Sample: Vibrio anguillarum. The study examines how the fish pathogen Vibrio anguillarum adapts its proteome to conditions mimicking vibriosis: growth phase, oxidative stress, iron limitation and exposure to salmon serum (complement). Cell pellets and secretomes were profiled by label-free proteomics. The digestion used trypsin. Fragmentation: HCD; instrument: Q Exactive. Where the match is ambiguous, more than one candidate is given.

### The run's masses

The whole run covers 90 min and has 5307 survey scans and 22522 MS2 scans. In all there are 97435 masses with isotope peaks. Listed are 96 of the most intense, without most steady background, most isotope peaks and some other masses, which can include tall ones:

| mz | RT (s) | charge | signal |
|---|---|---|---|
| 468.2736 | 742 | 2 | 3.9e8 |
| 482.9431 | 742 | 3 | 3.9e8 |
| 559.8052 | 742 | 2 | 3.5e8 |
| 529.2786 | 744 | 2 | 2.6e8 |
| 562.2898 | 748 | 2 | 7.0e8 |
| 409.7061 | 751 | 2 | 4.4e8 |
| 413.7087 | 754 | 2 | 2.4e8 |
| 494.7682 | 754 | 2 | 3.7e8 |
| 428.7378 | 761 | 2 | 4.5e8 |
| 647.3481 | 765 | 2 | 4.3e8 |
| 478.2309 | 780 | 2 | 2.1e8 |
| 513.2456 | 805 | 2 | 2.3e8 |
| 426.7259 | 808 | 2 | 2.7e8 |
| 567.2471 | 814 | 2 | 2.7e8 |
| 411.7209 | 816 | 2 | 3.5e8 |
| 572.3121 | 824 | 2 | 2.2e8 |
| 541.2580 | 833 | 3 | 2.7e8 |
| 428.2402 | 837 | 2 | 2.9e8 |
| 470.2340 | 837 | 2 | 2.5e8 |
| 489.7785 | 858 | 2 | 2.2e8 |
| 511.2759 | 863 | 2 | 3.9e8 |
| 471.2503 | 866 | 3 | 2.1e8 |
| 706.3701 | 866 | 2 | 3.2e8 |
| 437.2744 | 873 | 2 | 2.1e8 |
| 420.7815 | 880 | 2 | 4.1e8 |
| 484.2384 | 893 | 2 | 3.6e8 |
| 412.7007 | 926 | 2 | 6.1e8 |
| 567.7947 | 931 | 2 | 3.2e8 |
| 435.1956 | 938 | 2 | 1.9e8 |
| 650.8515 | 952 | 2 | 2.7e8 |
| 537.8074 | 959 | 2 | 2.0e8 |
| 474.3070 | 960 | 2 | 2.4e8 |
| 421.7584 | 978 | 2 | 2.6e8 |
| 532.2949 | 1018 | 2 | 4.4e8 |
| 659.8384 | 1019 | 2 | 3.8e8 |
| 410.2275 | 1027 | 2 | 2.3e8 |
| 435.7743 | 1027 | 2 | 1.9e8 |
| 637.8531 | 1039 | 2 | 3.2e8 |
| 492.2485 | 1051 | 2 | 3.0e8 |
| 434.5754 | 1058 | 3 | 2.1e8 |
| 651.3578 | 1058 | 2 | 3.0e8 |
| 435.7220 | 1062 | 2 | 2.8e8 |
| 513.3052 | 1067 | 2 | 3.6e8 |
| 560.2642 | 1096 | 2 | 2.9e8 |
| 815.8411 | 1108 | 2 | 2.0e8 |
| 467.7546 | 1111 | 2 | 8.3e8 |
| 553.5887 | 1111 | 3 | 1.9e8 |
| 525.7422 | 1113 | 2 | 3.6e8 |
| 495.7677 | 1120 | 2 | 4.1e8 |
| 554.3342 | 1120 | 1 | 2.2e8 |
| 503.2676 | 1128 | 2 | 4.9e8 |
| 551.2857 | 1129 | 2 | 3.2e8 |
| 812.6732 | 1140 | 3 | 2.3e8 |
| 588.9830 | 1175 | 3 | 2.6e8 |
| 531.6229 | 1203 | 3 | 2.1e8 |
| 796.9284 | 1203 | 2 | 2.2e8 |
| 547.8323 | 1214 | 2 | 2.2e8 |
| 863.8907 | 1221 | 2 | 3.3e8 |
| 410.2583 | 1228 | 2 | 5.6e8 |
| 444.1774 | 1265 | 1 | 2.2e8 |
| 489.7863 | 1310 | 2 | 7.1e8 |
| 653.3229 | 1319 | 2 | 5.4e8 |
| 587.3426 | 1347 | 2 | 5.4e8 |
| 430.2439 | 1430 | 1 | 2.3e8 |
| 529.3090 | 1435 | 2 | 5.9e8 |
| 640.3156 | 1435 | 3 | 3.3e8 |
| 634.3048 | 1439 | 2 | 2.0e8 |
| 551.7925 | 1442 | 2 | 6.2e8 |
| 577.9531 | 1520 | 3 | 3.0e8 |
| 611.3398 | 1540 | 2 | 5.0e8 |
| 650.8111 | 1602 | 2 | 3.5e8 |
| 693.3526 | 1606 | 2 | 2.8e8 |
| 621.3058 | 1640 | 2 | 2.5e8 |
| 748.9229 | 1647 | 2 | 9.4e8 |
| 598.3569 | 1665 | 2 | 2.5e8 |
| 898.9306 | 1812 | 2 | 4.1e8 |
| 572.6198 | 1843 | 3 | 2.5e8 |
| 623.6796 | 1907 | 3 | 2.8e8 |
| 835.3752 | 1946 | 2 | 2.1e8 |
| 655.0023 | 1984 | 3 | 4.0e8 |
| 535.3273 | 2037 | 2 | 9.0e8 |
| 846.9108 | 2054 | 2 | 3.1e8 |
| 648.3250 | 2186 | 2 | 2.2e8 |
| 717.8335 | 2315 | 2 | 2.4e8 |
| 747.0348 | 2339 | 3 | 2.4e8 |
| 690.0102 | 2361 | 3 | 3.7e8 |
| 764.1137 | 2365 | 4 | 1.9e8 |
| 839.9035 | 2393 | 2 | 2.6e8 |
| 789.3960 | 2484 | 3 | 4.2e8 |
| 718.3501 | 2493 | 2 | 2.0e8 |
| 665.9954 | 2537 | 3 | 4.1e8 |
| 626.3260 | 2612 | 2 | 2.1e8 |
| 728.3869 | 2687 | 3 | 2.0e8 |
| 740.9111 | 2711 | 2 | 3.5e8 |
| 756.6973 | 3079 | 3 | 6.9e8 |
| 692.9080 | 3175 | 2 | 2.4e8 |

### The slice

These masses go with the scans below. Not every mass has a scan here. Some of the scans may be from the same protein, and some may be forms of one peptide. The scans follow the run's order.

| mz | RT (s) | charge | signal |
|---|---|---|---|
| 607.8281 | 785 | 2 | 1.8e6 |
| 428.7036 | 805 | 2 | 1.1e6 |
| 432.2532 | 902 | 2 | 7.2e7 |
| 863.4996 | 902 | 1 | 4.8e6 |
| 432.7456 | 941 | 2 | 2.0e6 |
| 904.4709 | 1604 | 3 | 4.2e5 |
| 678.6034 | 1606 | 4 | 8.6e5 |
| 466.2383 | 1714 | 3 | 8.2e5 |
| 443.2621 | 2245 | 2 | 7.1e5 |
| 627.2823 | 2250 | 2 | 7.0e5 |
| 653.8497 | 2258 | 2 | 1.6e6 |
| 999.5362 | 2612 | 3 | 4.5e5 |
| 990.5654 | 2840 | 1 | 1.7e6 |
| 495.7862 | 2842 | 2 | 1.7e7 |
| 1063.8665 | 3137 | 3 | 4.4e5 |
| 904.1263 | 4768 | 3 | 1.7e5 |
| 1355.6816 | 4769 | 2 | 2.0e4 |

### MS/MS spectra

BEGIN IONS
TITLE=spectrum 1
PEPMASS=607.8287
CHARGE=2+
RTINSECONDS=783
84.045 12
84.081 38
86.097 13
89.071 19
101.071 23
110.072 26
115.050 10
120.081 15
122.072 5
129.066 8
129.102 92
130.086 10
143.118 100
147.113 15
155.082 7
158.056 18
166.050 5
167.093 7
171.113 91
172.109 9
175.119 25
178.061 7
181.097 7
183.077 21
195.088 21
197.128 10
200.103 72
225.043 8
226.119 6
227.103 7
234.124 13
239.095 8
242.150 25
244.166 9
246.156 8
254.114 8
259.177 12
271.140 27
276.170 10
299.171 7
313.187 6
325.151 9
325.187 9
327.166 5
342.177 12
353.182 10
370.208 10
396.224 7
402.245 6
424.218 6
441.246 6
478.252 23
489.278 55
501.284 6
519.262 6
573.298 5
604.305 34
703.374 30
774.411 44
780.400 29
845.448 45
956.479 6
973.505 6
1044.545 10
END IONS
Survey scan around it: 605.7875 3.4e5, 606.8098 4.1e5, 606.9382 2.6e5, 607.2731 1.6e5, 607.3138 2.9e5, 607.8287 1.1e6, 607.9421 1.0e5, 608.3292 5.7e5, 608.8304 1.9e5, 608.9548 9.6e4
Interpreted peaks: {"175.119": "y1 +R", "246.156": "y2 +A", "402.245": "y4 +GV", "489.278": "y5 +S", "604.305": "y6 +D", "703.374": "y7 +V", "774.411": "y8 +A", "845.448": "y9 +A", "973.505": "y10 +Q", "1044.545": "y11 +A", "171.113": "b2 +AV", "242.150": "b3 +A", "370.208": "b4 +Q", "441.246": "b5 +A", "956.479": "y10-NH3", "478.252": "y10-H2O++", "353.182": "b4-NH3", "424.218": "b5-NH3", "143.118": "a2", "172.109": "int. AQ-CO", "200.103": "int. AQ", "271.140": "int. AQA", "299.171": "int. VAQ", "342.177": "int. AQAA", "84.045": "immonium Q-NH3", "101.071": "immonium Q"}
Shortlist:
- AVAQAAVDSGVAR - high
Source protein: Malate dehydrogenase (EAY46_19580, A0ABR9Z9Z2)

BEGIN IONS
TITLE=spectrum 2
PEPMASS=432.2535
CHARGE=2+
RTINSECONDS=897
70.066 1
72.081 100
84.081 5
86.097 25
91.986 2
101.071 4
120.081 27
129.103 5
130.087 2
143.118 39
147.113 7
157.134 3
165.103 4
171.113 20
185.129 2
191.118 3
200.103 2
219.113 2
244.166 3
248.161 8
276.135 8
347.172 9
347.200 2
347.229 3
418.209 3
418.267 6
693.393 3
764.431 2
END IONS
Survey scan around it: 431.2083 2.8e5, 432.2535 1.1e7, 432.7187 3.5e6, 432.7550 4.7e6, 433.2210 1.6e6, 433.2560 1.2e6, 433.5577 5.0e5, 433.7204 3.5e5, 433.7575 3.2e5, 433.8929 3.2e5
Interpreted peaks: {"147.113": "y1 +K", "248.161": "y2 +T", "347.229": "y3 +V", "418.267": "y4 +A", "693.393": "y6 +FQ", "347.200": "y6++", "764.431": "y7 +A", "171.113": "b2 +VA", "129.103": "y1-H2O", "130.087": "y1-NH3", "143.118": "a2", "191.118": "int. AF-CO", "200.103": "int. QA", "219.113": "int. AF", "276.135": "int. FQ", "347.172": "int. AFQ", "418.209": "int. AFQA", "72.081": "immonium V", "84.081": "immonium K-NH3", "101.071": "immonium Q", "120.081": "immonium F"}
Shortlist:
- VAFQAVTK - high
Source protein: Large ribosomal subunit protein bL20 (rplT, Q84BL4)

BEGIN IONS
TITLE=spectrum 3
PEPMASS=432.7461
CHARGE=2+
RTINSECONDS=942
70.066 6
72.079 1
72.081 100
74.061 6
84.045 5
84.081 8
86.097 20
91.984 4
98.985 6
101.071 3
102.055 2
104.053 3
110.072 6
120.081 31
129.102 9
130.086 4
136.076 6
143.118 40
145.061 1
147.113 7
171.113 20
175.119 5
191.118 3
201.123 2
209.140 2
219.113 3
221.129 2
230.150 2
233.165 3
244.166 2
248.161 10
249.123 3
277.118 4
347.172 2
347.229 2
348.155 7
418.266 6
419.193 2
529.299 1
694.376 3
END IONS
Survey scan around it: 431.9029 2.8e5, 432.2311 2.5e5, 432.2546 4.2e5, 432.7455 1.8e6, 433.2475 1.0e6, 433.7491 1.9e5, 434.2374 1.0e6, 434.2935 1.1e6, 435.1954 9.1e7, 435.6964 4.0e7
Relative to scan 2, the neutral mass is about 0.99 Da heavier. The peaks in common include scan 2's b2, y1, y2, y3 and y4. Shifted by that mass: scan 2's y6 to 694.376.
Interpreted peaks: {"147.113": "y1 +K", "248.161": "y2 +T", "347.229": "y3 +V", "418.266": "y4 +A", "694.376": "y6 +FQ[Deamidated]", "171.113": "b2 +VA", "129.102": "y1-H2O", "130.086": "y1-NH3", "230.150": "y2-H2O", "201.123": "y4-NH3++", "529.299": "y5-H2O", "143.118": "a2", "191.118": "int. AF-CO", "219.113": "int. AF", "249.123": "int. FQ[Deamidated]-CO", "277.118": "int. FQ[Deamidated]", "348.155": "int. AFQ[Deamidated]", "419.193": "int. AFQ[Deamidated]A", "72.081": "immonium V", "74.061": "immonium T", "84.081": "immonium K-NH3", "120.081": "immonium F"}
Shortlist:
- VAFQ[Deamidated]AVTK - fairly high
Source protein: Large ribosomal subunit protein bL20 (rplT, Q84BL4)

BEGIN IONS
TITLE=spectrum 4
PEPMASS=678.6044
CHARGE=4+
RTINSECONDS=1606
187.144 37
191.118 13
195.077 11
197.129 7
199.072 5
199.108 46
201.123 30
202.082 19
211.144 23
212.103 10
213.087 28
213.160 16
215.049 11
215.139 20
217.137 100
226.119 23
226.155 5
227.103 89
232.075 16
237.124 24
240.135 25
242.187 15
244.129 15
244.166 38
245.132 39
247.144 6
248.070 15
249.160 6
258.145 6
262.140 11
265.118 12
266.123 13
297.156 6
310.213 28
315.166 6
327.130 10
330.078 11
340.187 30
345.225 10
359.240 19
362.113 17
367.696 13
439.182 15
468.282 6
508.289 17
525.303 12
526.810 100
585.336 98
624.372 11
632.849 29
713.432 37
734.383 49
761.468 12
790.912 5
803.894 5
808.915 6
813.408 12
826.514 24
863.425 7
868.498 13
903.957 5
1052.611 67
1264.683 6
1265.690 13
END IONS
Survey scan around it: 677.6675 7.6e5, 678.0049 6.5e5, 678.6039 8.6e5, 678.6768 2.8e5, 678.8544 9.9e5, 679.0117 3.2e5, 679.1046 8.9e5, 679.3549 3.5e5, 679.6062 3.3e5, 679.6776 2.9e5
Interpreted peaks: {"359.240": "y3 +LAR", "585.336": "y5 +PE", "713.432": "y6 +K", "826.514": "y7 +I", "1052.611": "y9 +PE", "526.810": "y9++", "1264.683": "y11 +PD", "632.849": "y11++", "813.408": "y14++ +C[Carbamidomethyl]SN", "245.132": "b2 +LM", "868.498": "b8", "508.289": "b9++ +F", "217.137": "a2", "310.213": "int. PIV", "315.166": "int. ADK", "327.130": "int. NPD", "340.187": "int. PEI", "362.113": "int. C[Carbamidomethyl]SN", "439.182": "int. PDPE", "468.282": "int. PEIK"}
Shortlist:
- LMADKPIVFAC[Carbamidomethyl]SNPDPEIKPELAR - fairly high
Source protein: Malate dehydrogenase (EAY46_19580, A0ABR9Z9Z2)

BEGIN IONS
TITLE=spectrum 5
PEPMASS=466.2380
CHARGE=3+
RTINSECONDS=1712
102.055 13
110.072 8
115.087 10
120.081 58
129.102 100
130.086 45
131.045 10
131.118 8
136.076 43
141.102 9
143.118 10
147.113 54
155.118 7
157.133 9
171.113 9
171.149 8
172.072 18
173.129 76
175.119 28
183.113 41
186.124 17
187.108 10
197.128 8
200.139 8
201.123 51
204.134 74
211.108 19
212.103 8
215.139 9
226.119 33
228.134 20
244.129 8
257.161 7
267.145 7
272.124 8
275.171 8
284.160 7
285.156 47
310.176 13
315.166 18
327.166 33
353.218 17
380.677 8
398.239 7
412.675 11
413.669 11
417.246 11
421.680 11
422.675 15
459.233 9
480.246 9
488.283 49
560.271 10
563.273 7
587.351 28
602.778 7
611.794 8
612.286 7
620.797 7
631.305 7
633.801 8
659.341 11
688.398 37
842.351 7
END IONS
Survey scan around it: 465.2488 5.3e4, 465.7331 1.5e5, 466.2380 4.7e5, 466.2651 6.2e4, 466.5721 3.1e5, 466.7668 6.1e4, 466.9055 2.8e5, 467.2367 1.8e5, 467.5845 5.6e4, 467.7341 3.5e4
Interpreted peaks: nothing assigned
Shortlist: unidentified

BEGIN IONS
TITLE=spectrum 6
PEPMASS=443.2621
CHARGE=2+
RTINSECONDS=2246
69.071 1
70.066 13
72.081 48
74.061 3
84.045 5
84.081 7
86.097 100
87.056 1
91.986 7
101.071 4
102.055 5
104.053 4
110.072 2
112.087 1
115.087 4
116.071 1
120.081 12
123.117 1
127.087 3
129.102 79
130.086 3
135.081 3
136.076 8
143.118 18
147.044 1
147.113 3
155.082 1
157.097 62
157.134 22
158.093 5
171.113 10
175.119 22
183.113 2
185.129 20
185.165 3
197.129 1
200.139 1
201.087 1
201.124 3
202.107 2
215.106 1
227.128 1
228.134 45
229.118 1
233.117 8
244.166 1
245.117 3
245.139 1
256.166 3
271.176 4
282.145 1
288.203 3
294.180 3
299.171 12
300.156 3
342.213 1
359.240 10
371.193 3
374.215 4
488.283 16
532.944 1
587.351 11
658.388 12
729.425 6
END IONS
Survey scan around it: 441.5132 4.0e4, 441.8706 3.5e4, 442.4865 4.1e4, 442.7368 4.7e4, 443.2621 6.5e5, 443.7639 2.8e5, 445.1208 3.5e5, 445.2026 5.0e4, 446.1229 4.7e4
Interpreted peaks: {"175.119": "y1 +R", "288.203": "y2 +I", "359.240": "y3 +A", "488.283": "y4 +E", "587.351": "y5 +V", "294.180": "y5++", "658.388": "y6 +A", "729.425": "y7 +A", "157.097": "b1 +[Carbamyl]-L", "228.134": "b2 +A", "299.171": "b3 +A", "158.093": "y1-NH3", "342.213": "y3-NH3", "129.102": "a1", "200.139": "a2", "271.176": "a3", "143.118": "int. AV-CO", "157.134": "int. AI-CO", "171.113": "int. AV", "185.129": "int. AI", "201.087": "int. EA", "201.124": "int. VE-CO", "229.118": "int. VE", "282.145": "int. AVE-H2O", "300.156": "int. AVE", "371.193": "int. AAVE", "72.081": "immonium V", "84.045": "immonium E-H2O", "86.097": "immonium L/I", "102.055": "immonium E", "112.087": "immonium R-NH3"}
Shortlist:
- [Carbamyl]-LAAVEAIR - fairly high
Source protein: Malate dehydrogenase (EAY46_19580, A0ABR9Z9Z2)

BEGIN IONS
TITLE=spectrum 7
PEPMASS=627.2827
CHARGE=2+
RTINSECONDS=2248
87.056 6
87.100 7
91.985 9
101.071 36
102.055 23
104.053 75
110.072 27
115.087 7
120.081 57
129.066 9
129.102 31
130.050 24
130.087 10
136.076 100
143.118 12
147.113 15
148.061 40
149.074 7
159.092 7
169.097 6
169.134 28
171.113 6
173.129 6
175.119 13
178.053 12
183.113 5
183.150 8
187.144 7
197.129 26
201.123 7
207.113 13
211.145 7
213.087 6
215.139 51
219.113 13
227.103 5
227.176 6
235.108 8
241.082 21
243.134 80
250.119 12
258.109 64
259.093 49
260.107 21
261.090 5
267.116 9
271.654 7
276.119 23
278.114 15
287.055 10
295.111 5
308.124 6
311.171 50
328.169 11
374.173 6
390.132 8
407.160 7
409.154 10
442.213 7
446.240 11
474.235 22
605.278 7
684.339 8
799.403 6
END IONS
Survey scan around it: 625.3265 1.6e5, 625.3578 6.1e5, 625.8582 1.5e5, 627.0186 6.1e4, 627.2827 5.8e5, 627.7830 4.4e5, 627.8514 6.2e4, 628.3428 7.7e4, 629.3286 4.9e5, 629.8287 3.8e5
Interpreted peaks: {"148.061": "y1 +E", "276.119": "y2 +Q", "407.160": "y3 +M", "243.134": "b2 +IE", "374.173": "b3 +M", "684.339": "b6 +PVN", "130.050": "y1-H2O", "258.109": "y2-H2O", "259.093": "y2-NH3", "390.132": "y3-NH3", "215.139": "a2", "169.134": "int. PV-CO", "197.129": "int. PV", "250.119": "int. NY-CO", "260.107": "int. MQ", "261.090": "int. EM", "267.116": "int. YM-CO", "278.114": "int. NY", "295.111": "int. YM", "311.171": "int. PVN", "328.169": "int. MPV", "409.154": "int. NYM", "442.213": "int. MPVN", "474.235": "int. PVNY", "605.278": "int. PVNYM", "87.056": "immonium N", "101.071": "immonium Q", "102.055": "immonium E", "104.053": "immonium M", "136.076": "immonium Y"}
Shortlist:
- IEMPVNYMQE - high
Source protein: Malate dehydrogenase (EAY46_19580, A0ABR9Z9Z2)

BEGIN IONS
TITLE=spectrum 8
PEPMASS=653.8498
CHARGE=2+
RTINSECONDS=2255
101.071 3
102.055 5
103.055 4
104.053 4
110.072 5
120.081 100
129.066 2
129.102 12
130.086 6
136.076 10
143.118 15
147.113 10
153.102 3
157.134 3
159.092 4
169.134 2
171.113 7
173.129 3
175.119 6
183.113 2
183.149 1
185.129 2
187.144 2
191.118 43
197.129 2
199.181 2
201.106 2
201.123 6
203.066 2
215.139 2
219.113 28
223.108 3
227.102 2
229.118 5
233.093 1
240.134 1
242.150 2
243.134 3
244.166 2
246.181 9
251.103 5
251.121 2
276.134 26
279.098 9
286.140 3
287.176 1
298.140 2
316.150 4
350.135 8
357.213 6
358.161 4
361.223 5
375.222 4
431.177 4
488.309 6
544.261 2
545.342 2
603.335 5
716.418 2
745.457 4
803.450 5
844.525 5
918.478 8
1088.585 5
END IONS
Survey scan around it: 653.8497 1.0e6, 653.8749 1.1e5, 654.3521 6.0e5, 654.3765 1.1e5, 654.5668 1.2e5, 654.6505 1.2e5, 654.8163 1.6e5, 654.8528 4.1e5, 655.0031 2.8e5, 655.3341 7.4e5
Interpreted peaks: {"147.113": "y1 +K", "246.181": "y2 +V", "375.222": "y3 +E", "488.309": "y4 +I", "603.335": "y5 +D", "716.418": "y6 +I", "803.450": "y7 +S", "918.478": "y8 +D", "1088.585": "y10 +GL", "219.113": "b2 +FA", "276.134": "b3 +G", "129.102": "y1-H2O", "130.086": "y1-NH3", "357.213": "y3-H2O", "191.118": "a2", "101.071": "int. AG-CO", "129.066": "int. AG", "143.118": "int. GL-CO", "171.113": "int. GL", "173.129": "int. SI-CO", "183.113": "int. SI-H2O", "201.123": "int. SI", "203.066": "int. DS", "215.139": "int. IE-CO", "229.118": "int. LD", "242.150": "int. AGL", "243.134": "int. IE", "286.140": "int. GLD", "298.140": "int. LDS-H2O", "316.150": "int. LDS", "358.161": "int. DIE", "431.177": "int. DSID", "102.055": "immonium E", "120.081": "immonium F"}
Shortlist:
- FAGLDSIDIEVK - high
Source protein: Malate dehydrogenase (EAY46_19580, A0ABR9Z9Z2)
Likely co-fragmented peptide: YDAIVSLGTVIR [z=2] - y1 175.119, b2 279.098, b3 350.135, y5 545.342, y7 745.457, y8 844.525

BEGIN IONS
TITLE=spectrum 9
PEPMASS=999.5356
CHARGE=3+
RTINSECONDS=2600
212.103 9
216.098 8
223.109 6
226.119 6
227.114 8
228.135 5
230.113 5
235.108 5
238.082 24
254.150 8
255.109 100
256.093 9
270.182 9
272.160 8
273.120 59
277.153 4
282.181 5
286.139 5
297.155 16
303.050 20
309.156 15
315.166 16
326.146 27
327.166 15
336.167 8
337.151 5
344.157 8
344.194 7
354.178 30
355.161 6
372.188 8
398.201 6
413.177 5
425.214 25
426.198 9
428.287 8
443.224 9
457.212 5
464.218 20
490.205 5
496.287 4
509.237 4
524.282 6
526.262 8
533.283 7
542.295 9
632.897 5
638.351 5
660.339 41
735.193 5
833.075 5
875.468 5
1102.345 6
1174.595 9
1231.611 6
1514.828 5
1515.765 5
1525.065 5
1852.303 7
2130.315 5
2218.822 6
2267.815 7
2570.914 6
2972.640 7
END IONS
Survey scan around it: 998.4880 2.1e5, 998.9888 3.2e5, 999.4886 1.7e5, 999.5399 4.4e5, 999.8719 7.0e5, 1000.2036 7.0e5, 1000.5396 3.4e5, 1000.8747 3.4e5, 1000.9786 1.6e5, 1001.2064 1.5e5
Interpreted peaks: {"464.218": "y4", "660.339": "y6 +PV", "875.468": "y8 +SK", "1174.595": "y11 +PMA", "1231.611": "y12 +G", "1515.765": "y15 +GNL", "273.120": "b3 +GNT", "372.188": "b4 +V", "443.224": "b5 +A", "542.295": "b6 +V", "315.166": "y3-H2O", "255.109": "b3-H2O", "256.093": "b3-NH3", "354.178": "b4-H2O", "355.161": "b4-NH3", "425.214": "b5-H2O", "426.198": "b5-NH3", "524.282": "b6-H2O", "638.351": "b7-NH3", "344.194": "a4", "212.103": "int. GTA-H2O", "216.098": "int. NT", "228.135": "int. NL", "230.113": "int. GTA", "254.150": "int. TVA-H2O", "270.182": "int. VAV", "272.160": "int. TVA", "344.157": "int. NGTA", "457.212": "int. PVME"}
Shortlist:
- GNTVAVISNGTAILGLGNLGPMASKPVMEGK - fairly high
Source protein: Malate dehydrogenase (EAY46_19580, A0ABR9Z9Z2)

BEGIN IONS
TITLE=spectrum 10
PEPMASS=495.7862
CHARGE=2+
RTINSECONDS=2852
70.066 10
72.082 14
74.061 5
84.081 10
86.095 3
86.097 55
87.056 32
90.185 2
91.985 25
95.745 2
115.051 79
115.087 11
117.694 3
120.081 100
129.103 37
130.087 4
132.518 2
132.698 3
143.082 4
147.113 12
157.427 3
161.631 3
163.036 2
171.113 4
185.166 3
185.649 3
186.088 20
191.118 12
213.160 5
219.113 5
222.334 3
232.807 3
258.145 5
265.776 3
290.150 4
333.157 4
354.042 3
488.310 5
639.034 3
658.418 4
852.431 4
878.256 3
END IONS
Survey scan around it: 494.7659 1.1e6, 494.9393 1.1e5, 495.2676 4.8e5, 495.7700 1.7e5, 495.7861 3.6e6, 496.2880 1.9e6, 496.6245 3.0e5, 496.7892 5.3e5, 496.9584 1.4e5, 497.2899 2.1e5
Interpreted peaks: {"147.113": "y1 +K", "488.310": "y4 +LVE", "658.418": "y6 +AV", "115.051": "b1 +[Carbamyl]-A", "186.088": "b2 +A", "333.157": "b3 +F", "129.103": "y1-H2O", "130.087": "y1-NH3", "258.145": "y2-H2O", "87.056": "a1", "171.113": "int. AV", "185.166": "int. VL-CO", "191.118": "int. AF-CO", "213.160": "int. VL", "219.113": "int. AF", "290.150": "int. AFA", "72.082": "immonium V", "84.081": "immonium K-NH3", "86.097": "immonium L/I", "120.081": "immonium F"}
Shortlist:
- [Carbamyl]-AAFAVLVEK - fairly high
Source protein: Large ribosomal subunit protein bL20 (rplT, Q84BL4)

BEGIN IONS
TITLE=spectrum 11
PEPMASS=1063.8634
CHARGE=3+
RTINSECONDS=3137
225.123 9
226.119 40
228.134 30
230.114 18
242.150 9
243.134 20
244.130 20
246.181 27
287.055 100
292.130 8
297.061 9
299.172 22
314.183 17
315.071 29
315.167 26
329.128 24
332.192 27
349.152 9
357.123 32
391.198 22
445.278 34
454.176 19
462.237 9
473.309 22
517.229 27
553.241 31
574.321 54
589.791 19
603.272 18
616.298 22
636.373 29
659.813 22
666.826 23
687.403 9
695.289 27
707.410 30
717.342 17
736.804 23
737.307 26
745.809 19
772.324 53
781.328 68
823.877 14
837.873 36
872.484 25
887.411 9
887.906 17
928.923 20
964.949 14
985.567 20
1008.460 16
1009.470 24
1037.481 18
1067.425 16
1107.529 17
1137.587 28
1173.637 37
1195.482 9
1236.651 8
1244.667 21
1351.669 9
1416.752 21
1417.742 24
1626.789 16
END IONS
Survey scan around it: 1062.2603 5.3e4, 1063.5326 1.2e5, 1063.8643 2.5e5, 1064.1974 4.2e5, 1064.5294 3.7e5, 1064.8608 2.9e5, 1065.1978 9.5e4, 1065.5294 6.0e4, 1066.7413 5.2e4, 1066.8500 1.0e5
Interpreted peaks: {"332.192": "y3 +QGK", "445.278": "y4 +L", "574.321": "y5 +E", "687.403": "y6 +I", "872.484": "y8 +NA", "985.567": "y9 +L", "1173.637": "y11 +GM", "1244.667": "y12 +A", "1416.752": "y14 +TA", "357.123": "b3 +C[Carbamidomethyl]N[Ammonia-loss]V", "454.176": "b4 +P", "553.241": "b5 +V", "1067.425": "b9", "1195.482": "b10 +Q", "695.289": "b12++ +HG", "745.809": "b13++ +T", "781.328": "b14++ +A", "837.873": "b15++ +I", "887.411": "b16++ +V", "1037.481": "b20++", "314.183": "y3-H2O", "315.167": "y3-NH3", "736.804": "b13-H2O++", "772.324": "b14-H2O++", "928.923": "b17-H2O++", "329.128": "a3", "225.123": "int. IE-H2O", "226.119": "int. TAA-H2O", "228.134": "int. LN", "230.114": "int. GTA", "242.150": "int. LQ", "243.134": "int. IE", "244.130": "int. TAA", "299.172": "int. LNA", "737.307": "b13-H2O++ iso1", "887.906": "b16++ iso1"}
Shortlist:
- C[Carbamidomethyl]N[Ammonia-loss]VPVFHDDQHGTAIVTAAGMLNAIELQGK - low
Source protein: Malate dehydrogenase (EAY46_19580, A0ABR9Z9Z2), if the peptide is right

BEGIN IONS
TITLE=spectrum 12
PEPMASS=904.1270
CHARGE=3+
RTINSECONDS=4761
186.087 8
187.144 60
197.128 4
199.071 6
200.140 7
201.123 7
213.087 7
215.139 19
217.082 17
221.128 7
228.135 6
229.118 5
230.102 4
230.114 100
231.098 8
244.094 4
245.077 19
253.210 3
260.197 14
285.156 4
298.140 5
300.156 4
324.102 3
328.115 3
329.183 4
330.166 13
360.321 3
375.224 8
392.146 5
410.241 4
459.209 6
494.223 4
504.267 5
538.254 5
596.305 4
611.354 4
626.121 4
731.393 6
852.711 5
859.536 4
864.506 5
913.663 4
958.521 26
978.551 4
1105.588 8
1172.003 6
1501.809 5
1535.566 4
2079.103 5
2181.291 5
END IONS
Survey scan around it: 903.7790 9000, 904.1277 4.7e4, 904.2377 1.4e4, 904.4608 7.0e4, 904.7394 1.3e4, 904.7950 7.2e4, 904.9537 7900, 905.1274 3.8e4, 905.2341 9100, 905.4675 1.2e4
Interpreted peaks: {"260.197": "y2 +IK", "375.224": "y3 +D", "504.267": "y4 +E", "731.393": "y6 +NL", "958.521": "y9 +GGI", "1105.588": "y10 +F", "215.139": "b2 +TI", "330.166": "b3 +D", "459.209": "b4 +E", "197.128": "b2-H2O", "187.144": "a2", "228.135": "int. GGI", "285.156": "int. VAN", "300.156": "int. IAD", "392.146": "int. DEF"}
Shortlist:
- TIDEFVDTVANIADTFGGINLEDIK - fairly high
Source protein: Malate dehydrogenase (EAY46_19580, A0ABR9Z9Z2)

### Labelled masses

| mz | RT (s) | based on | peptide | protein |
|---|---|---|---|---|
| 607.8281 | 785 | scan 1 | AVAQAAVDSGVAR | Malate dehydrogenase (A0ABR9Z9Z2) |
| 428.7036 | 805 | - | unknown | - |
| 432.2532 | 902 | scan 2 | VAFQAVTK | rplT |
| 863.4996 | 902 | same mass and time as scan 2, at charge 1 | VAFQAVTK | rplT |
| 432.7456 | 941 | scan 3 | VAFQ[Deamidated]AVTK | rplT |
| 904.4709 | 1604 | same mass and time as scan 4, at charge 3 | LMADKPIVFAC[Carbamidomethyl]SNPDPEIKPELAR | Malate dehydrogenase (A0ABR9Z9Z2) |
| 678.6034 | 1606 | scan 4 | LMADKPIVFAC[Carbamidomethyl]SNPDPEIKPELAR | Malate dehydrogenase (A0ABR9Z9Z2) |
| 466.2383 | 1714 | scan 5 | unknown | - |
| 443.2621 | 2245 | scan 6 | [Carbamyl]-LAAVEAIR | Malate dehydrogenase (A0ABR9Z9Z2) |
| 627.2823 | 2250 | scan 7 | IEMPVNYMQE | Malate dehydrogenase (A0ABR9Z9Z2) |
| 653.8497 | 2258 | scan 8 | FAGLDSIDIEVK | Malate dehydrogenase (A0ABR9Z9Z2) |
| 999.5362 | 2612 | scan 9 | GNTVAVISNGTAILGLGNLGPMASKPVMEGK | Malate dehydrogenase (A0ABR9Z9Z2) |
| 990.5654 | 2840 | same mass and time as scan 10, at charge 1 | [Carbamyl]-AAFAVLVEK | rplT |
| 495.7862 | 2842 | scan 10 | [Carbamyl]-AAFAVLVEK | rplT |
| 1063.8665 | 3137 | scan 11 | C[Carbamidomethyl]N[Ammonia-loss]VPVFHDDQHGTAIVTAAGMLNAIELQGK (only a guess) | Malate dehydrogenase (A0ABR9Z9Z2), if the peptide is right |
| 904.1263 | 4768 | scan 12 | TIDEFVDTVANIADTFGGINLEDIK | Malate dehydrogenase (A0ABR9Z9Z2) |
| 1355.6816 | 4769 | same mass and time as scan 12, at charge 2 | TIDEFVDTVANIADTFGGINLEDIK | Malate dehydrogenase (A0ABR9Z9Z2) |

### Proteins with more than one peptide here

- Scans 1, 4, 6, 7, 8, 9 and 12: 7 peptides of Malate dehydrogenase (EAY46_19580, A0ABR9Z9Z2). These scans cover residues 74-104, 111-122, 125-149, 284-307, 353-360 and 403-425 of its 425 residues. Scan 11 may belong here too.
- Scans 2, 3 and 10: 2 peptides of Large ribosomal subunit protein bL20 (rplT, Q84BL4). These scans cover residues 34-41 and 104-112 of its 117 residues.